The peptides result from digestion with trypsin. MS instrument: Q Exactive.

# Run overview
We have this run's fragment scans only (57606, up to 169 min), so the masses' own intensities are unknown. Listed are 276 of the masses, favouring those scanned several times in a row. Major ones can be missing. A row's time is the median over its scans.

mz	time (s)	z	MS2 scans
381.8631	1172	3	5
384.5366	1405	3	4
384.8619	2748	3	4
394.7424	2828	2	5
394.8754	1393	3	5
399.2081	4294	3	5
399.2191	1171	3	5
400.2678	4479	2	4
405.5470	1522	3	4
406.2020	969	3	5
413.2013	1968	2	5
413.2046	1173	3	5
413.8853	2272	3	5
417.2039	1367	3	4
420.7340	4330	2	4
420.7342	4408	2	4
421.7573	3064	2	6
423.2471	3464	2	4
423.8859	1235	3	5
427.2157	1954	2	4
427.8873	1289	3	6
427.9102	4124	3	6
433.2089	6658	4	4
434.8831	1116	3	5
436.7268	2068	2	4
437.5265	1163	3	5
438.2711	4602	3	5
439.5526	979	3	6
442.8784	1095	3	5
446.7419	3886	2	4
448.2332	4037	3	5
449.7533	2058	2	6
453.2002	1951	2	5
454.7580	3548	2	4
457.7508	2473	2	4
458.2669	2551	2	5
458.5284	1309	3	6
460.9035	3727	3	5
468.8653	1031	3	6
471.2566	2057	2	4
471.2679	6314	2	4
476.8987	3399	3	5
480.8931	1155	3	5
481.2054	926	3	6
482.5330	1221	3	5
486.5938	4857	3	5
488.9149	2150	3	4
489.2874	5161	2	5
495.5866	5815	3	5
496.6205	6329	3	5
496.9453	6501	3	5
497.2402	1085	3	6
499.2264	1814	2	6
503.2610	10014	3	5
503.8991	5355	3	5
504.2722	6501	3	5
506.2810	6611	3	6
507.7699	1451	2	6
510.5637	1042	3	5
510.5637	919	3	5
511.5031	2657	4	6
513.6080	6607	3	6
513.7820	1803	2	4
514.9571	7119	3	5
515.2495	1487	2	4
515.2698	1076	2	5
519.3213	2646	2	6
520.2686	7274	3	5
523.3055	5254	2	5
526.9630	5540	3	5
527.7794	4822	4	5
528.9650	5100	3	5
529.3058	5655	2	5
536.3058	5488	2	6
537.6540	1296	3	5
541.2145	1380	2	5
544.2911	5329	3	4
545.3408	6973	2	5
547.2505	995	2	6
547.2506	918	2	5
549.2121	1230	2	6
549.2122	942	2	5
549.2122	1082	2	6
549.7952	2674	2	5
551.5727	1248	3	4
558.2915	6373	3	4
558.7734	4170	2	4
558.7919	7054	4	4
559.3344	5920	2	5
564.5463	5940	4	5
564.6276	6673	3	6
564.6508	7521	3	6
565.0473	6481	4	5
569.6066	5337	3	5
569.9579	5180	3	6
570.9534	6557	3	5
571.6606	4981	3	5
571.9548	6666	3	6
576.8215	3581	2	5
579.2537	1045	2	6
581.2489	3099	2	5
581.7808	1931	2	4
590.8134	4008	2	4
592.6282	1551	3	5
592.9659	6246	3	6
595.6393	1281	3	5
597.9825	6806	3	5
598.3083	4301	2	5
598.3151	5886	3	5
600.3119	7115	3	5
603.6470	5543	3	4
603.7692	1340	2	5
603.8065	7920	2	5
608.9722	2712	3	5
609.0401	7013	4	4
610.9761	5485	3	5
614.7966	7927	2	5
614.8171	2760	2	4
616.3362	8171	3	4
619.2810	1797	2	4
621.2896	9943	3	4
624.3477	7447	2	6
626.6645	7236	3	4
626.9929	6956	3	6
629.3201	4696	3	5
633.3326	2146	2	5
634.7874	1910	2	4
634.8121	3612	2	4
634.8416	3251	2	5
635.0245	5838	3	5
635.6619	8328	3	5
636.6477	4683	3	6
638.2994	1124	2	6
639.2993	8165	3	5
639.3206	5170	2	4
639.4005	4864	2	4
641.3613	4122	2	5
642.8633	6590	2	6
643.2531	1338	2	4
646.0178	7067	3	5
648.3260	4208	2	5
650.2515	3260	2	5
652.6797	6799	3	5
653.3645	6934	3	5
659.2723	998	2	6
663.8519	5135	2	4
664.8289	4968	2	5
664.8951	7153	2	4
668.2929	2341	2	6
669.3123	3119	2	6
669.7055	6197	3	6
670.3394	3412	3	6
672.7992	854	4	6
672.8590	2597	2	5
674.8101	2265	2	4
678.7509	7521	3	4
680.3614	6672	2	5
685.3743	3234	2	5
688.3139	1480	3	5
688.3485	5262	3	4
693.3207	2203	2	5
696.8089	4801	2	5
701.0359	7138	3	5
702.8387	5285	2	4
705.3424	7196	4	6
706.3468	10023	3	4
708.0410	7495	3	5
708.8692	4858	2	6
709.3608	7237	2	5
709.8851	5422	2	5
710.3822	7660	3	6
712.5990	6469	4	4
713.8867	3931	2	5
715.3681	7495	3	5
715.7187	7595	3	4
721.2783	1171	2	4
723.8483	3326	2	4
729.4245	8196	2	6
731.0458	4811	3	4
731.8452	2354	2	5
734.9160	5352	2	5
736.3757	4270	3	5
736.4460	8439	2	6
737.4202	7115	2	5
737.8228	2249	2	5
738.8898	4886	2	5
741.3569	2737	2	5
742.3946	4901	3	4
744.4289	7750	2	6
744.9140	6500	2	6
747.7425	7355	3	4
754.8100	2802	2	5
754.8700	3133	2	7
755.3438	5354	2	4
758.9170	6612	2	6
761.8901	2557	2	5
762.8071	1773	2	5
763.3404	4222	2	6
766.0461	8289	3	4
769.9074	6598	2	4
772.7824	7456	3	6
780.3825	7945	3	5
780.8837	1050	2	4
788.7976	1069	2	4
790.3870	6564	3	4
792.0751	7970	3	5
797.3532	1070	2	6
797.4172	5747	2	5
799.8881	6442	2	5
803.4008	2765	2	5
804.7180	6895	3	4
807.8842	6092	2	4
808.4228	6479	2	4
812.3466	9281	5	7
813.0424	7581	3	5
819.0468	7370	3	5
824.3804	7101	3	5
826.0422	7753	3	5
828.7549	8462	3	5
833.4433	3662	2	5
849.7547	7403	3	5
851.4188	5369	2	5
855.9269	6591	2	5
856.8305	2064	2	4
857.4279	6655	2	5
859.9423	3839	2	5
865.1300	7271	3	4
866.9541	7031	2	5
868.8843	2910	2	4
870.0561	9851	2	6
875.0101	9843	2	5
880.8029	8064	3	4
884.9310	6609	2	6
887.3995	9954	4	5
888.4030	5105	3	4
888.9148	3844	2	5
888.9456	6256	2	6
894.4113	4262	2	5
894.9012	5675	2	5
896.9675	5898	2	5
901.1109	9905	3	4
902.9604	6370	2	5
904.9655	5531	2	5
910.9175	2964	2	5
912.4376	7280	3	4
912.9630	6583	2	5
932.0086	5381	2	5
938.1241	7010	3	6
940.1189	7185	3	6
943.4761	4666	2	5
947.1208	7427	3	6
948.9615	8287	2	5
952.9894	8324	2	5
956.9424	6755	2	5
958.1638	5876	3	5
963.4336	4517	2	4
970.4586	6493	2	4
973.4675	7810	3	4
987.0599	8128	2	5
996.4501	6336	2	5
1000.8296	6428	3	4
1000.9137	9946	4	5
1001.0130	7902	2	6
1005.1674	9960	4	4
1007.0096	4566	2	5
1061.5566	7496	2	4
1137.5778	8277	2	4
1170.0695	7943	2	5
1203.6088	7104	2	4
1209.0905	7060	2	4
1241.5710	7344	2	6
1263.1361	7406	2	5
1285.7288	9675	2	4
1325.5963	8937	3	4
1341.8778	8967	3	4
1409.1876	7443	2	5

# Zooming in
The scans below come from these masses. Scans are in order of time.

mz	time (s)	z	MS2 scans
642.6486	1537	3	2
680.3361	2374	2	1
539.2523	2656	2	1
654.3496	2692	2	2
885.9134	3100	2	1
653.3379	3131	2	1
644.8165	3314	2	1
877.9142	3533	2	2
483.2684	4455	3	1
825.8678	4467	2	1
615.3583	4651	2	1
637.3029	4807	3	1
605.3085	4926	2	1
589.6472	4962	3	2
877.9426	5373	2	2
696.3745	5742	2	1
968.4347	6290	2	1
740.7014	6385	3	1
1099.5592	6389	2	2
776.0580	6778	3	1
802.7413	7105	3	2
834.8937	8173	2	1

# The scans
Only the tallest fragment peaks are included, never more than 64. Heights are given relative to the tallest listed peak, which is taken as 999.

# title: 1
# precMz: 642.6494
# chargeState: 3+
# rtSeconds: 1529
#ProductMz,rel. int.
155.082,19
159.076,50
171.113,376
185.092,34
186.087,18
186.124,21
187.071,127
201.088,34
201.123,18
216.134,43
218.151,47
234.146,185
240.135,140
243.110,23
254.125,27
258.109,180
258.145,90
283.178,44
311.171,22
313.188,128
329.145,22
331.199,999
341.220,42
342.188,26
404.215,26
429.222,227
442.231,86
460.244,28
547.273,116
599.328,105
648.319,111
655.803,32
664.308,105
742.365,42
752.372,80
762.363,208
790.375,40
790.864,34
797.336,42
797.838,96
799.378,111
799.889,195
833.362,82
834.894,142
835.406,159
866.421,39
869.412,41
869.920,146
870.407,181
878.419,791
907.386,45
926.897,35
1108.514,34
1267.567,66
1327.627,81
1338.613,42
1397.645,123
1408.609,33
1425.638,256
Call: GLSANRPPENQNTSEPSK
ID confidence: 0.99
Peak labels:
234.146	y2 +SK
331.199	y3 +P
460.244	y4 +E
547.273	y5 +S
648.319	y6 +T
762.363	y7 +N
1327.627	y12
664.308	y12 2+
742.365	y13 2+ +R
799.378	y14 2+ +N
834.894	y15 2+ +A
878.419	y16 2+ +S
171.113	b2 +GL
258.145	b3 +S
599.328	b6 +ANR
216.134	y2-H2O
313.188	y3-H2O
442.231	y4-H2O
655.803	y12-NH3 2+
790.375	y14-H2O 2+
790.864	y14-NH3 2+
869.412	y16-H2O 2+
869.920	y16-NH3 2+
240.135	b3-H2O
311.171	b4-H2O
159.076	internal SA
185.092	internal PS
186.087	internal AN
201.123	internal LS
243.110	internal NQ
342.188	internal ANR
429.222	internal SANR

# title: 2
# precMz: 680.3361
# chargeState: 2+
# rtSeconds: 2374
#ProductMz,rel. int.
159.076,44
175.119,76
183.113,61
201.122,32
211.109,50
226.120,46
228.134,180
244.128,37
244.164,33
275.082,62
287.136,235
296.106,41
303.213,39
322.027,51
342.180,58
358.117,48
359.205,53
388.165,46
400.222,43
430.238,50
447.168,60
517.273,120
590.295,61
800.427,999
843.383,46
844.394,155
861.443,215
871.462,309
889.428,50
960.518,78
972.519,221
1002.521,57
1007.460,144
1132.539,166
Call: INC(cam)TAPSVSAPSR
ID confidence: 0.99
Peak labels:
175.119	y1 +R
359.205	y3 +PS
430.238	y4 +A
517.273	y5 +S
800.427	y8 +PSV
871.462	y9 +A
972.519	y10 +T
1132.539	y11 +C(cam)
228.134	b2 +IN
388.165	b3 +C(cam)
342.180	y3-NH3
211.109	b2-NH3
159.076	internal SA
275.082	internal NC(cam)
447.168	internal NC(cam)TA

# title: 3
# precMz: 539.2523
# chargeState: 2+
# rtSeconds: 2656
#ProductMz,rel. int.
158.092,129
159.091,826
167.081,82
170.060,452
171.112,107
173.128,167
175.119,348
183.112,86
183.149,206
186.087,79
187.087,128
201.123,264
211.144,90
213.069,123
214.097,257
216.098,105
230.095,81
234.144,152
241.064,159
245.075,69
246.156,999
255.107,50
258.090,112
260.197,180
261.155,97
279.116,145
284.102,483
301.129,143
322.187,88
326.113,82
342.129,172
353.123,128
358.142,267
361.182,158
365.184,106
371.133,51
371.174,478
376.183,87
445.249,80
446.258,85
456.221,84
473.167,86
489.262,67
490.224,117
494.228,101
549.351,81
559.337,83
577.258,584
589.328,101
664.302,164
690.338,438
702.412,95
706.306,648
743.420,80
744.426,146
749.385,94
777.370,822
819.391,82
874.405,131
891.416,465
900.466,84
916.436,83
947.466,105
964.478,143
Call: WNSLSDEAR
ID confidence: 0.95
Peak labels:
175.119	y1 +R
246.156	y2 +A
490.224	y4 +DE
577.258	y5 +S
690.338	y6 +L
777.370	y7 +S
891.416	y8 +N
301.129	b2 +WN
158.092	y1-NH3
284.102	b2-NH3
371.133	b3-NH3
173.128	internal SL-CO
183.112	internal SL-H2O
201.123	internal SL
245.075	internal DE
159.091	imm. W

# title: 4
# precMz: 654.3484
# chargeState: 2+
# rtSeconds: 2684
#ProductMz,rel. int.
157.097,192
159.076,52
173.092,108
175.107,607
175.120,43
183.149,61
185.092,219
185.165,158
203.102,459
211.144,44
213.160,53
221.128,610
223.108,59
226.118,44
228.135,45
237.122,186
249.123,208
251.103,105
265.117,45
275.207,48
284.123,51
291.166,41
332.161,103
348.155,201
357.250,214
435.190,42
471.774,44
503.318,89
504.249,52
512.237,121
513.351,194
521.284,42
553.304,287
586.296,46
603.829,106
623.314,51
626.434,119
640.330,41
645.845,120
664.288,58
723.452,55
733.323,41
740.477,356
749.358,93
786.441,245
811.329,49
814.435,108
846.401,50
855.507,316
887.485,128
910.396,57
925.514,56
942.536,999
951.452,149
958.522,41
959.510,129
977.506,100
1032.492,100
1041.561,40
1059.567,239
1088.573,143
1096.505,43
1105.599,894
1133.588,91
Call: TFTATPADIDKK
ID confidence: 0.99
Peak labels:
275.207	y2 +KK
503.318	y4 +ID
786.441	y7 +PAD
887.485	y8 +T
958.522	y9 +A
1059.567	y10 +T
603.829	y11 2+ +F
249.123	b2 +TF
1041.561	y10-H2O
521.284	y10-H2O 2+
332.161	b3-H2O
504.249	b5-H2O
221.128	a2

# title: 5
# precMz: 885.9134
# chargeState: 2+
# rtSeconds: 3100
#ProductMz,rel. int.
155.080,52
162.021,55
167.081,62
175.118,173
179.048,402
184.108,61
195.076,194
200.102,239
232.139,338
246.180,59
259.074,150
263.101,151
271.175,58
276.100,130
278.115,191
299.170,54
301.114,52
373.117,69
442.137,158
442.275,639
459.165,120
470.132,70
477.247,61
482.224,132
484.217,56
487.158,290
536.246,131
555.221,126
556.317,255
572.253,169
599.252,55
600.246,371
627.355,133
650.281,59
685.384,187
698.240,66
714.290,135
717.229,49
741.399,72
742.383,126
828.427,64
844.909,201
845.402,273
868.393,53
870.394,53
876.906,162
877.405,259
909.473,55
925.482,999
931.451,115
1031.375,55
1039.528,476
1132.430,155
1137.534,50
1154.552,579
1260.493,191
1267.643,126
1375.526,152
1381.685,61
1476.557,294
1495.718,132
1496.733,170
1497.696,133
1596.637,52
Call: QM(ox)NNIDNPSNANPLGR
ID confidence: 0.99
Peak labels:
175.118	y1 +R
232.139	y2 +G
442.275	y4 +PL
556.317	y5 +N
627.355	y6 +A
741.399	y7 +N
828.427	y8 +S
925.482	y9 +P
1039.528	y10 +N
1154.552	y11 +D
1267.643	y12 +I
1381.685	y13 +N
1495.718	y14 +N
276.100	b2 +QM(ox)
1137.534	y11-NH3
259.074	b2-NH3
373.117	b3-NH3
487.158	b4-NH3
600.246	b5-NH3
714.290	b6-H2O
876.906	precursor-H2O 2+
877.405	precursor-NH3 2+
484.217	internal PSNAN
1496.733	y14 isotope

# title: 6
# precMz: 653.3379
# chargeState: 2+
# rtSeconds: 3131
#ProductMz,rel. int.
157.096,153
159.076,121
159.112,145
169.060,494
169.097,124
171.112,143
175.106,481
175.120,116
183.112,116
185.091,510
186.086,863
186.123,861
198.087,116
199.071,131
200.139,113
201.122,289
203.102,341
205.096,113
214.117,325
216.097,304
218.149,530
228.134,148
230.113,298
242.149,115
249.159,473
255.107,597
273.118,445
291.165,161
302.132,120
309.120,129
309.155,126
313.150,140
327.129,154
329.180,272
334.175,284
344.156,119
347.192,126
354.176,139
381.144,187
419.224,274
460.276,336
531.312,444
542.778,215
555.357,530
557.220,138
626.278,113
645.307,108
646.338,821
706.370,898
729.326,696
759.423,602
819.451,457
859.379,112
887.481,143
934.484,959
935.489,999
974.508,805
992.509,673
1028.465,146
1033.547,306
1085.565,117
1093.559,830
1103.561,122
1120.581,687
Call: GQSVDISSLQGSK
ID confidence: 0.99
Peak labels:
291.165	y3 +GSK
419.224	y4 +Q
706.370	y7 +SSL
819.451	y8 +I
934.484	y9 +D
1033.547	y10 +V
1120.581	y11 +S
186.086	b2 +GQ
273.118	b3 +S
1103.561	y11-NH3
169.060	b2-NH3
255.107	b3-H2O
354.176	b4-H2O
302.132	internal SVD
329.180	internal SLQ
935.489	y9 isotope

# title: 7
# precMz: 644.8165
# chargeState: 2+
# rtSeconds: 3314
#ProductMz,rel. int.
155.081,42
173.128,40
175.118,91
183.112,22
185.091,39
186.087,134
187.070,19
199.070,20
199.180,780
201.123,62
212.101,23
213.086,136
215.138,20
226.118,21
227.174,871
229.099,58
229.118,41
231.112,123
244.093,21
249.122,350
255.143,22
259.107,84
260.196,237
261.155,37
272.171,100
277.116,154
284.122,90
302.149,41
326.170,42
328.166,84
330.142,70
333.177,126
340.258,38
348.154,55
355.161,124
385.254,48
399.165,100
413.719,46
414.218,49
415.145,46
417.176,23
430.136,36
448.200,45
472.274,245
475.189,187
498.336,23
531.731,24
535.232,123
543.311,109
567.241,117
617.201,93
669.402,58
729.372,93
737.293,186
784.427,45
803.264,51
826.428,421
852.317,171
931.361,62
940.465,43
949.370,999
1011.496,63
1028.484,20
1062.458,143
Call: EFANPGEAPDIK via the M+1 peak
ID confidence: 0.99
Peak labels:
260.196	y2 +IK
472.274	y4 +PD
543.311	y5 +A
729.372	y7 +GE
826.428	y8 +P
413.719	y8 2+
940.465	y9 +N
1011.496	y10 +A
277.116	b2 +EF
348.154	b3 +A
328.166	y6-NH3 2+
259.107	b2-H2O
330.142	b3-H2O
249.122	a2
284.122	internal PGE
326.170	internal PDI
355.161	internal PGEA
567.241	internal PGEAPD
414.218	y8 2+ isotope

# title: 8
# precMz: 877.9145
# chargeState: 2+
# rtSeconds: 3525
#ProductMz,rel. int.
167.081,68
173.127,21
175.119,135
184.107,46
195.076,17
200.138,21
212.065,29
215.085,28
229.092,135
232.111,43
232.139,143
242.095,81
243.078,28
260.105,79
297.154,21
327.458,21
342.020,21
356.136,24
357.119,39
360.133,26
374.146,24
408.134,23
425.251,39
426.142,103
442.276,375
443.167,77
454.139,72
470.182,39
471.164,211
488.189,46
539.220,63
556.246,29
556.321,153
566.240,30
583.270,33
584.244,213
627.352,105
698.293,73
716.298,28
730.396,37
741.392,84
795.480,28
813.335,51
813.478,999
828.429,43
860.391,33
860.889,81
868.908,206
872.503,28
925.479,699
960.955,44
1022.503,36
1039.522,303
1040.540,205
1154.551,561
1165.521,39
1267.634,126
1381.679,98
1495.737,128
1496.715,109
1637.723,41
Compared with scan 5, the neutral mass is about 16.00 Da lighter. The peaks in common include scan 5's y7, y8, y9, y10, y11, y12, y13 and y14. Moved by the same mass: scan 5's b2 to 260.105.
Call: QMNNIDNPSNANPLGR
ID confidence: 0.99
Peak labels:
175.119	y1 +R
232.139	y2 +G
442.276	y4 +PL
556.321	y5 +N
627.352	y6 +A
741.392	y7 +N
828.429	y8 +S
925.479	y9 +P
1039.522	y10 +N
1154.551	y11 +D
1267.634	y12 +I
1381.679	y13 +N
1495.737	y14 +N
260.105	b2 +QM
374.146	b3 +N
488.189	b4 +N
716.298	b6 +ID
425.251	y4-NH3
1022.503	y10-NH3
242.095	b2-H2O
243.078	b2-NH3
356.136	b3-H2O
357.119	b3-NH3
470.182	b4-H2O
471.164	b4-NH3
583.270	b5-H2O
584.244	b5-NH3
698.293	b6-H2O
232.111	a2
868.908	precursor-H2O 2+
229.092	internal NN
360.133	internal MNN

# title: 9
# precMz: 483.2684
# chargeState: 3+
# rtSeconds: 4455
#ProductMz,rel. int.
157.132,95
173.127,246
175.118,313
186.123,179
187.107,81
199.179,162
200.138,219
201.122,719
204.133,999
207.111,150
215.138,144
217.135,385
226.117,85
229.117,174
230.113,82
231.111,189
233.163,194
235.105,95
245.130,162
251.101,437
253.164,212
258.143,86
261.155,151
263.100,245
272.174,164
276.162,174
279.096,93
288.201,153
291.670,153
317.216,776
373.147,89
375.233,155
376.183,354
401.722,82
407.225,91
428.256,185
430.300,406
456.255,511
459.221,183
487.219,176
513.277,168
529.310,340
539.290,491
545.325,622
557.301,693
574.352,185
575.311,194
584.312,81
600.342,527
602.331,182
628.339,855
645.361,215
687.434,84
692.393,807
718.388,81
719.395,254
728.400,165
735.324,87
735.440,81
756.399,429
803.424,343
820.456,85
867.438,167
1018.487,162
Call: LRGETAQFDILGK
ID confidence: 0.99
Peak labels:
204.133	y2 +GK
317.216	y3 +L
430.300	y4 +I
545.325	y5 +D
692.393	y6 +F
820.456	y7 +Q
456.255	b4
557.301	b5 +T
628.339	b6 +A
756.399	b7 +Q
1018.487	b9 +FD
186.123	y2-H2O
187.107	y2-NH3
803.424	y7-NH3
401.722	y7-H2O 2+
253.164	b2-NH3
539.290	b5-H2O
428.256	a4
529.310	a5
600.342	a6
728.400	a7
201.122	internal DI-CO
229.117	internal DI
235.105	internal FD-CO
263.100	internal FD
376.183	internal FDI

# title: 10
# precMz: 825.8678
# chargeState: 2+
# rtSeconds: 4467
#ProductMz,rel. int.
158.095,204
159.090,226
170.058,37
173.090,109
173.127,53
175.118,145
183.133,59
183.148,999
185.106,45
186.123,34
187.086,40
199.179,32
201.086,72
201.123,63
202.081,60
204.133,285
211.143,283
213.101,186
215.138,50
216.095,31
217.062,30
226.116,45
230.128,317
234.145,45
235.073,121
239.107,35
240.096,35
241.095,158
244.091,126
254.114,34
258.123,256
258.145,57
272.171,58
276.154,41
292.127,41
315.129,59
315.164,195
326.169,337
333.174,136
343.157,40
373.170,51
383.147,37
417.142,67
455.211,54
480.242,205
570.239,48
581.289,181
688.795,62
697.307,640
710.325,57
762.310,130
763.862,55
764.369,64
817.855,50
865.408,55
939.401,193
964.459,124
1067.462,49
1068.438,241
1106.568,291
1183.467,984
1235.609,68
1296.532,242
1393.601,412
Call: WAPIDEDNETFEGK
ID confidence: 0.99
Peak labels:
204.133	y2 +GK
333.174	y3 +E
480.242	y4 +F
581.289	y5 +T
710.325	y6 +E
939.401	y8 +DN
1068.438	y9 +E
1183.467	y10 +D
1393.601	y12 +PI
697.307	y12 2+
258.123	b2 +WA
186.123	y2-H2O
315.164	y3-H2O
688.795	y12-NH3 2+
230.128	a2
183.148	internal PI-CO
211.143	internal PI
216.095	internal NE-CO
244.091	internal NE
326.169	internal PID
455.211	internal PIDE
570.239	internal PIDED
159.090	imm. W

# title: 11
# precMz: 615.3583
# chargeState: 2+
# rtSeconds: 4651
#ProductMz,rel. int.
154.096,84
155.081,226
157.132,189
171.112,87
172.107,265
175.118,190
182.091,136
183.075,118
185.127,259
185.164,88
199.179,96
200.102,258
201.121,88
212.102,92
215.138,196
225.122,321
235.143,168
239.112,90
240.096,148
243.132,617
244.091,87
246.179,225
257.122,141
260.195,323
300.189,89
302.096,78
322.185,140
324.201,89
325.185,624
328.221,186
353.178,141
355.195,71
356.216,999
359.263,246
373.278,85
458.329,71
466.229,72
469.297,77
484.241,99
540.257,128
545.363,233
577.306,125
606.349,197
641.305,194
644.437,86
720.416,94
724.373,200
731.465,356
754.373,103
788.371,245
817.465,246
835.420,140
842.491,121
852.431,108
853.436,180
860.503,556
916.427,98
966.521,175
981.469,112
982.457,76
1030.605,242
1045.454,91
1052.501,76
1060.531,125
Call: QAGIESVSVLVK
ID confidence: 0.99
Peak labels:
246.179	y2 +VK
359.263	y3 +L
458.329	y4 +V
545.363	y5 +S
644.437	y6 +V
731.465	y7 +S
860.503	y8 +E
1030.605	y10 +GI
200.102	b2 +QA
257.122	b3 +G
842.491	y8-H2O
182.091	b2-H2O
183.075	b2-NH3
239.112	b3-H2O
240.096	b3-NH3
353.178	b4-NH3
754.373	b8-H2O
853.436	b9-H2O
966.521	b10-H2O
172.107	a2
606.349	precursor-H2O 2+
300.189	internal SVL

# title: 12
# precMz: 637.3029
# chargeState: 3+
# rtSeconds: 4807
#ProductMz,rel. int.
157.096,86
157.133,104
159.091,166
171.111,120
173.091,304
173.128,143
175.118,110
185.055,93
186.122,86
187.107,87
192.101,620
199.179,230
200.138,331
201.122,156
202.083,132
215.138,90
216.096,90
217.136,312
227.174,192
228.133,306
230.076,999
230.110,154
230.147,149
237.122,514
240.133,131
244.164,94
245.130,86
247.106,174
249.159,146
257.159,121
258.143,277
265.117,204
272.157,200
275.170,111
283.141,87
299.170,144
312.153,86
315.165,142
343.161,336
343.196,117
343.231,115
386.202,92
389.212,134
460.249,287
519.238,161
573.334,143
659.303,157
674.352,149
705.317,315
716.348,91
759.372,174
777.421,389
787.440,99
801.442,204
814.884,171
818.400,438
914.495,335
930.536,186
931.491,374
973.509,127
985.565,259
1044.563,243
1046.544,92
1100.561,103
Call: YTQSLGC(cam)WHGFIGQQK
ID confidence: 0.99
Peak labels:
275.170	y2 +QK
460.249	y4 +GQ
573.334	y5 +I
777.421	y7 +GF
389.212	y7 2+
914.495	y8 +H
1100.561	y9 +W
659.303	y11 2+ +GC(cam)
759.372	y13 2+ +SL
265.117	b2 +YT
257.159	y2-H2O
258.143	y2-NH3
386.202	y3-NH3
814.884	y14-NH3 2+
247.106	b2-H2O
237.122	a2
299.170	internal IGQ
159.091	imm. W

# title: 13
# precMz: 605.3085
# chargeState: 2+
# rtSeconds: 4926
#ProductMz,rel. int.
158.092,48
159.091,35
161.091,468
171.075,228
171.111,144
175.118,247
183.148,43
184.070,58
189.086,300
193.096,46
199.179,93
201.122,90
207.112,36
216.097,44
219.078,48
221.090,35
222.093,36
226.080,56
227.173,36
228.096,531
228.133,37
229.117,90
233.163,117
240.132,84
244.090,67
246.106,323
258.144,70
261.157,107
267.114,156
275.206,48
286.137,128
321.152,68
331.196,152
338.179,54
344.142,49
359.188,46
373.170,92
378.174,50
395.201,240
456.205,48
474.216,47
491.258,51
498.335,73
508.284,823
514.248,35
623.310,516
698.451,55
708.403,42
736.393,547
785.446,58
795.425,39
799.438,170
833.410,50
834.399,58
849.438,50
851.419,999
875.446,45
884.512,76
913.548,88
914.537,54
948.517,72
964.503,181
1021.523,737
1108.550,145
Call: TSGLDLDLGYR
ID confidence: 0.99
Peak labels:
175.118	y1 +R
338.179	y2 +Y
395.201	y3 +G
508.284	y4 +L
623.310	y5 +D
736.393	y6 +L
851.419	y7 +D
964.503	y8 +L
1021.523	y9 +G
1108.550	y10 +S
189.086	b2 +TS
246.106	b3 +G
359.188	b4 +L
474.216	b5 +D
158.092	y1-NH3
321.152	y2-NH3
378.174	y3-NH3
491.258	y4-NH3
833.410	y7-H2O
834.399	y7-NH3
171.075	b2-H2O
228.096	b3-H2O
456.205	b5-H2O
161.091	a2
331.196	a4
171.111	internal GL
193.096	internal GY-CO
201.122	internal LD-CO
221.090	internal GY
229.117	internal LD
240.132	internal SGL-H2O
258.144	internal SGL
286.137	internal GLD
344.142	internal DLD
373.170	internal SGLD

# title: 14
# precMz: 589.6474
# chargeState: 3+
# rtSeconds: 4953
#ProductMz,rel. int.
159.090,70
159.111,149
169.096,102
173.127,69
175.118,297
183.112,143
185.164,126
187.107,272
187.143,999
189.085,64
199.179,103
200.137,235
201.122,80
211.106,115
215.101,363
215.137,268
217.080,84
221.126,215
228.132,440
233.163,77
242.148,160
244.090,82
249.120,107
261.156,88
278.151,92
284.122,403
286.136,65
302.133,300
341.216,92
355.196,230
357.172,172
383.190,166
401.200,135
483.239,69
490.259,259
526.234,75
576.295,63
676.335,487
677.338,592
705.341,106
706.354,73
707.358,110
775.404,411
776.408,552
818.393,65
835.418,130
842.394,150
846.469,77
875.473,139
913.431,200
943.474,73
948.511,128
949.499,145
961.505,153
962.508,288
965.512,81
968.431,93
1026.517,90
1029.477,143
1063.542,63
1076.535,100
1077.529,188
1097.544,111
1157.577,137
Call: TILQDVAIAHEAESAAK
ID confidence: 0.99
Peak labels:
576.295	y6
705.341	y7 +E
842.394	y8 +H
913.431	y9 +A
1026.517	y10 +I
1097.544	y11 +A
215.137	b2 +TI
775.404	b15 2+
200.137	y2-H2O
201.122	y2-NH3
187.143	a2
286.136	internal DVA
357.172	internal LQD

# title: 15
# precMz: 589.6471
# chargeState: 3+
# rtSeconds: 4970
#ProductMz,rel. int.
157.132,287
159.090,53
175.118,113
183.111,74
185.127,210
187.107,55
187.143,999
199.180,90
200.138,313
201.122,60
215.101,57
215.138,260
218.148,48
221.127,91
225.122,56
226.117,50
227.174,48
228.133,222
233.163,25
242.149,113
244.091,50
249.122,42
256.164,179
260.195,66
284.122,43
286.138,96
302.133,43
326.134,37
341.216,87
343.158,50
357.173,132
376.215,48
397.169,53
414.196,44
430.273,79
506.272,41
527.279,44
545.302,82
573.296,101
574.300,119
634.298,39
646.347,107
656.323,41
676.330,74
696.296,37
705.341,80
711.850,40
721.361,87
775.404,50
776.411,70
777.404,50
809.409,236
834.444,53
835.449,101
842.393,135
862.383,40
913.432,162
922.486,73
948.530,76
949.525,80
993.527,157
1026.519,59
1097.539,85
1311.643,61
Same precursor as scan 14 and at about the same time. The peaks in common include scan 14's b2, y7, y8, y9, y10 and y11.
Call: TILQDVAIAHEAESAAK
ID confidence: 0.99
Peak labels:
218.148	y2 +AK
376.215	y4 +SA
705.341	y7 +EAE
842.393	y8 +H
913.432	y9 +A
1026.519	y10 +I
1097.539	y11 +A
1311.643	y13 +DV
656.323	y13 2+
215.138	b2 +TI
200.138	y2-H2O
201.122	y2-NH3
711.850	y14-NH3 2+
187.143	a2
256.164	internal AIA
286.138	internal DVA
343.158	internal QDV
357.173	internal LQD
414.196	internal QDVA

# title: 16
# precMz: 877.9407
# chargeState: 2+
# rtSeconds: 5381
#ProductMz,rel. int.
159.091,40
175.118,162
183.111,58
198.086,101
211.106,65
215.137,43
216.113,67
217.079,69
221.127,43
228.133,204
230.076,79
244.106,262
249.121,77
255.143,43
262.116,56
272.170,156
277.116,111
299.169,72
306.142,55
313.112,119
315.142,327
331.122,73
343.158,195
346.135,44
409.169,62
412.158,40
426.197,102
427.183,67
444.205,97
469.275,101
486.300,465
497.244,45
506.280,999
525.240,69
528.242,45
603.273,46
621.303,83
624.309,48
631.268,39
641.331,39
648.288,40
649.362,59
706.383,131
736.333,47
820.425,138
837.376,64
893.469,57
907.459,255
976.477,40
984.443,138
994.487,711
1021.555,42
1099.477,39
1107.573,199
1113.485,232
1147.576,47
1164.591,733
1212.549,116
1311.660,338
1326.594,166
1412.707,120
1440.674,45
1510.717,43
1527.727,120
Call: LNDTFGLSSNGYPTIR
ID confidence: 0.99
Peak labels:
175.118	y1 +R
486.300	y4 +PTI
649.362	y5 +Y
706.383	y6 +G
820.425	y7 +N
907.459	y8 +S
994.487	y9 +S
1107.573	y10 +L
1164.591	y11 +G
1311.660	y12 +F
1412.707	y13 +T
1527.727	y14 +D
228.133	b2 +LN
343.158	b3 +D
444.205	b4 +T
648.288	b6 +FG
469.275	y4-NH3
976.477	y9-H2O
1147.576	y11-NH3
1510.717	y14-NH3
211.106	b2-NH3
426.197	b4-H2O
427.183	b4-NH3
631.268	b6-NH3
215.137	internal TI
217.079	internal DT
221.127	internal TF-CO
230.076	internal ND
249.121	internal TF
306.142	internal TFG
313.112	internal NDT-H2O
331.122	internal NDT
346.135	internal SSNG

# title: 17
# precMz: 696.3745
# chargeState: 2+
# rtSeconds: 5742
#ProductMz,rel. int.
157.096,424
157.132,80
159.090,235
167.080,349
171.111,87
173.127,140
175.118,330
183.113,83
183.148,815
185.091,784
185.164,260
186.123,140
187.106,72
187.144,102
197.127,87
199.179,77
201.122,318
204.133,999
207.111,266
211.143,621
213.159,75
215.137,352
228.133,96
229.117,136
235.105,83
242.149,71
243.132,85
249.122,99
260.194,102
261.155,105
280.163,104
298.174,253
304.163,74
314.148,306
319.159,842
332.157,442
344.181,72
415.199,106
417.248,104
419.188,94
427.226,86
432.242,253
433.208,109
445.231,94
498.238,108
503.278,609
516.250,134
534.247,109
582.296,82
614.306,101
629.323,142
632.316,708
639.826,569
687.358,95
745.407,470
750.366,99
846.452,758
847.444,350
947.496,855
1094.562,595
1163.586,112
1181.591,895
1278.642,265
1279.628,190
Call: LPSFTTIEAIDGK
ID confidence: 0.99
Peak labels:
204.133	y2 +GK
319.159	y3 +D
432.242	y4 +I
503.278	y5 +A
632.316	y6 +E
745.407	y7 +I
846.452	y8 +T
947.496	y9 +T
1094.562	y10 +F
1181.591	y11 +S
1278.642	y12 +P
639.826	y12 2+
211.143	b2 +LP
298.174	b3 +S
186.123	y2-H2O
187.106	y2-NH3
614.306	y6-H2O
1163.586	y11-H2O
582.296	y11-H2O 2+
280.163	b3-H2O
427.226	b4-H2O
629.323	b6-H2O
183.148	a2
687.358	precursor-H2O 2+
157.096	internal PS-CO
167.080	internal PS-H2O
185.091	internal PS
187.144	internal TI-CO
197.127	internal TI-H2O
201.122	internal ID-CO
207.111	internal SF-CO
215.137	internal TI
229.117	internal ID
235.105	internal SF
243.132	internal IE
249.122	internal FT
314.148	internal PSF-H2O
332.157	internal PSF
344.181	internal TIE
433.208	internal PSFT
534.247	internal PSFTT

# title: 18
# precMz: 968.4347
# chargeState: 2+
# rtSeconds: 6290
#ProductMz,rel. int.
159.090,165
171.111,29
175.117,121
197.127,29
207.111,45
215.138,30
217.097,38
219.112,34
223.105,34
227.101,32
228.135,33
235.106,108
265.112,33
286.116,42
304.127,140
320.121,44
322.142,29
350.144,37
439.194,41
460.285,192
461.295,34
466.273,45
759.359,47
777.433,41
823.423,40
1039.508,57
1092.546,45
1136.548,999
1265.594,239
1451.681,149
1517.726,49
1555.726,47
Call: FSSYWEPSETFDATLR
ID confidence: 0.90
Peak labels:
175.117	y1 +R
460.285	y4 +ATL
823.423	y7 +TFD
1039.508	y9 +SE
1136.548	y10 +P
1265.594	y11 +E
1451.681	y12 +W
235.106	b2 +FS
322.142	b3 +S
217.097	b2-H2O
304.127	b3-H2O
207.111	a2
197.127	internal TL-H2O
215.138	internal TL
227.101	internal EP
159.090	imm. W

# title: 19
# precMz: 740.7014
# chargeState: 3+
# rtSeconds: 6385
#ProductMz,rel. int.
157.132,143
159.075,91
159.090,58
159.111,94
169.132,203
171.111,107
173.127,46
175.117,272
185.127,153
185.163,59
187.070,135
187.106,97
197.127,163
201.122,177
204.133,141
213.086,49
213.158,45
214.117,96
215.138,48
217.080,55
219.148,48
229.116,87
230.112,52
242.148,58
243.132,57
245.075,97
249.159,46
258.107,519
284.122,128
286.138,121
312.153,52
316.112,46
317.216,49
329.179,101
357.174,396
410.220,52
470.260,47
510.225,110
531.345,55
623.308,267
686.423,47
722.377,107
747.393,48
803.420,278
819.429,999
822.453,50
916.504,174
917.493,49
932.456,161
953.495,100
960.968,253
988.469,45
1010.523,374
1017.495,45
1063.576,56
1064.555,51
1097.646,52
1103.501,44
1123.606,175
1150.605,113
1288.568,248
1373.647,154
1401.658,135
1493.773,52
Call: DAIGPAIDAAANEGIPVIGYDR with a sodium ion in place of a proton (+21.982 Da) (unlocalised)
ID confidence: 0.40
Peak labels:
175.117	y1 +R
510.225	y4 +GYD
623.308	y5 +I
722.377	y6 +V
819.429	y7 +P
410.220	y7 2+
932.456	y18 2+
960.968	y19 2+ +G
187.070	b2 +DA
357.174	b4 +IG
988.469	b11
1288.568	b14 +NEG
1401.658	b15 +I
159.075	a2
329.179	a4
1373.647	a15
214.117	internal AAA
242.148	internal AIG

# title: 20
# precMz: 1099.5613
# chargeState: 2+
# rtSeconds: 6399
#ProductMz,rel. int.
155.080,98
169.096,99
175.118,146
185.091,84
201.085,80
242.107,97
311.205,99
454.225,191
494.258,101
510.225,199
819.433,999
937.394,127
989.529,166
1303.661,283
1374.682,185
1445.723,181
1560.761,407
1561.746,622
Call: DAIGPAIDAAANEGIPVIGYDR
ID confidence: 0.90
Peak labels:
175.118	y1 +R
510.225	y4 +GYD
819.433	y7 +PVI
989.529	y9 +GI
1303.661	y12 +ANE
1374.682	y13 +A
1445.723	y14 +A
1560.761	y15 +D
454.225	b5
155.080	internal GP
169.096	internal PA

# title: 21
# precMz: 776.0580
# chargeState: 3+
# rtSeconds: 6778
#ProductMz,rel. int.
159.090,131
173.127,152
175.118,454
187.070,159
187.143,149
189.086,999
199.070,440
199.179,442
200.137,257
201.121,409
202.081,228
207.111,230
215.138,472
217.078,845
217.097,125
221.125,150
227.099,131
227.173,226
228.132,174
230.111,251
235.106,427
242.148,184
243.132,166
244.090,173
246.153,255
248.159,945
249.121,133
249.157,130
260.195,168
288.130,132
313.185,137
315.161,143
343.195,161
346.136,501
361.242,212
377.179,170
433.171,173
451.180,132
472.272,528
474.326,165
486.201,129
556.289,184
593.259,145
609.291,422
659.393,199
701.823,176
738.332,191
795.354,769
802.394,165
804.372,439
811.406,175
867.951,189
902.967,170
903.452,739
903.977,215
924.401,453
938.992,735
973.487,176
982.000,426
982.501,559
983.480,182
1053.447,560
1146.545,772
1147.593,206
Call: DTFSAAIQSMKDDGSLNALITK
ID confidence: 0.90
Peak labels:
248.159	y2 +TK
361.242	y3 +I
474.326	y4 +L
659.393	y6 +NA
902.967	y17 2+
982.000	y19 2+ +SA
217.078	b2 +DT
451.180	b4 +FS
593.259	b6 +AA
983.480	b19 2+
802.394	y15-NH3 2+
973.487	y19-NH3 2+
199.070	b2-H2O
346.136	b3-H2O
433.171	b4-H2O
189.086	a2
230.111	internal SAA
313.185	internal AIQ
343.195	internal SAAI
377.179	internal FSAA
982.501	y19 2+ isotope

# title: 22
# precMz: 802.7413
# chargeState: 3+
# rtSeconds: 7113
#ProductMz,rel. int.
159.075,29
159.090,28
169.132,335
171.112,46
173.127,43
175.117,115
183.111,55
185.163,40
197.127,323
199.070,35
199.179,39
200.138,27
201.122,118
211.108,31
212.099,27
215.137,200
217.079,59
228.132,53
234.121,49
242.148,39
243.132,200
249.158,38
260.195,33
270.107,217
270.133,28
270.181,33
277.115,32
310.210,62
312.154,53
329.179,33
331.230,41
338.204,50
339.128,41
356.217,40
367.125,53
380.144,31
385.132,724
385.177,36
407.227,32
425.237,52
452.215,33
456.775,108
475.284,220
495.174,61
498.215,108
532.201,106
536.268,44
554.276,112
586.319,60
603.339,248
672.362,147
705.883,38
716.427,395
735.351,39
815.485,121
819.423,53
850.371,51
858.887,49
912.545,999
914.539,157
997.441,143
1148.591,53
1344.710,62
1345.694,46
Call: ELLSEYDFPGDDLPVIQGSALK
ID confidence: 0.99
Peak labels:
260.195	y2 +LK
331.230	y3 +A
475.284	y5 +GS
603.339	y6 +Q
716.427	y7 +I
815.485	y8 +V
912.545	y9 +P
456.775	y9 2+
243.132	b2 +EL
356.217	b3 +L
735.351	b6 +SEY
850.371	b7 +D
997.441	b8 +F
201.122	y4-NH3 2+
586.319	y6-NH3
338.204	b3-H2O
425.237	b4-H2O
554.276	b5-H2O
215.137	a2
159.075	internal SA
169.132	internal PV-CO
197.127	internal PV
199.070	internal SE-H2O
217.079	internal SE
242.148	internal IQ
270.107	internal PGD
310.210	internal LPV
329.179	internal GSAL
380.144	internal SEY
385.132	internal PGDD
498.215	internal PGDDL

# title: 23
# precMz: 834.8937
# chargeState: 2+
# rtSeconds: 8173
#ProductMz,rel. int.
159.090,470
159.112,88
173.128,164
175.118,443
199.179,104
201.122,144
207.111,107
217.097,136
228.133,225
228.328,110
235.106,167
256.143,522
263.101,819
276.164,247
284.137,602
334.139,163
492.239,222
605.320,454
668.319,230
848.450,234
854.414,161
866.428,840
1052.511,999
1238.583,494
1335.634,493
Call: FDAPWWNFLSETR
ID confidence: 0.99
Peak labels:
175.118	y1 +R
276.164	y2 +T
492.239	y4 +SE
605.320	y5 +L
866.428	y7 +NF
1052.511	y8 +W
1238.583	y9 +W
1335.634	y10 +P
668.319	y10 2+
263.101	b2 +FD
334.139	b3 +A
235.106	a2
173.128	internal LS-CO
201.122	internal LS
256.143	internal PW-CO
284.137	internal PW
159.090	imm. W

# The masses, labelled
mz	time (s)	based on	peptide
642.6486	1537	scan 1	GLSANRPPENQNTSEPSK
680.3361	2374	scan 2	INC(cam)TAPSVSAPSR
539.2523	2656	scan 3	WNSLSDEAR
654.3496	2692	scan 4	TFTATPADIDKK
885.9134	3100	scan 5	QM(ox)NNIDNPSNANPLGR
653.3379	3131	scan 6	GQSVDISSLQGSK
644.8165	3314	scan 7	EFANPGEAPDIK via the M+1 peak
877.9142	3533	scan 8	QMNNIDNPSNANPLGR
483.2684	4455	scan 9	LRGETAQFDILGK
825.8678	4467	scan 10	WAPIDEDNETFEGK
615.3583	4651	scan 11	QAGIESVSVLVK
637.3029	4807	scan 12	YTQSLGC(cam)WHGFIGQQK
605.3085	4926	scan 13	TSGLDLDLGYR
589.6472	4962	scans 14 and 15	TILQDVAIAHEAESAAK
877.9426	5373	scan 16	LNDTFGLSSNGYPTIR
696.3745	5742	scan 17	LPSFTTIEAIDGK
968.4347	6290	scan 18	FSSYWEPSETFDATLR
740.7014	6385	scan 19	DAIGPAIDAAANEGIPVIGYDR with a sodium ion in place of a proton (+21.982 Da) (unlocalised) (only a guess)
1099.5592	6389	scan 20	DAIGPAIDAAANEGIPVIGYDR
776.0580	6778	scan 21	DTFSAAIQSMKDDGSLNALITK
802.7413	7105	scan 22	ELLSEYDFPGDDLPVIQGSALK
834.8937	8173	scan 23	FDAPWWNFLSETR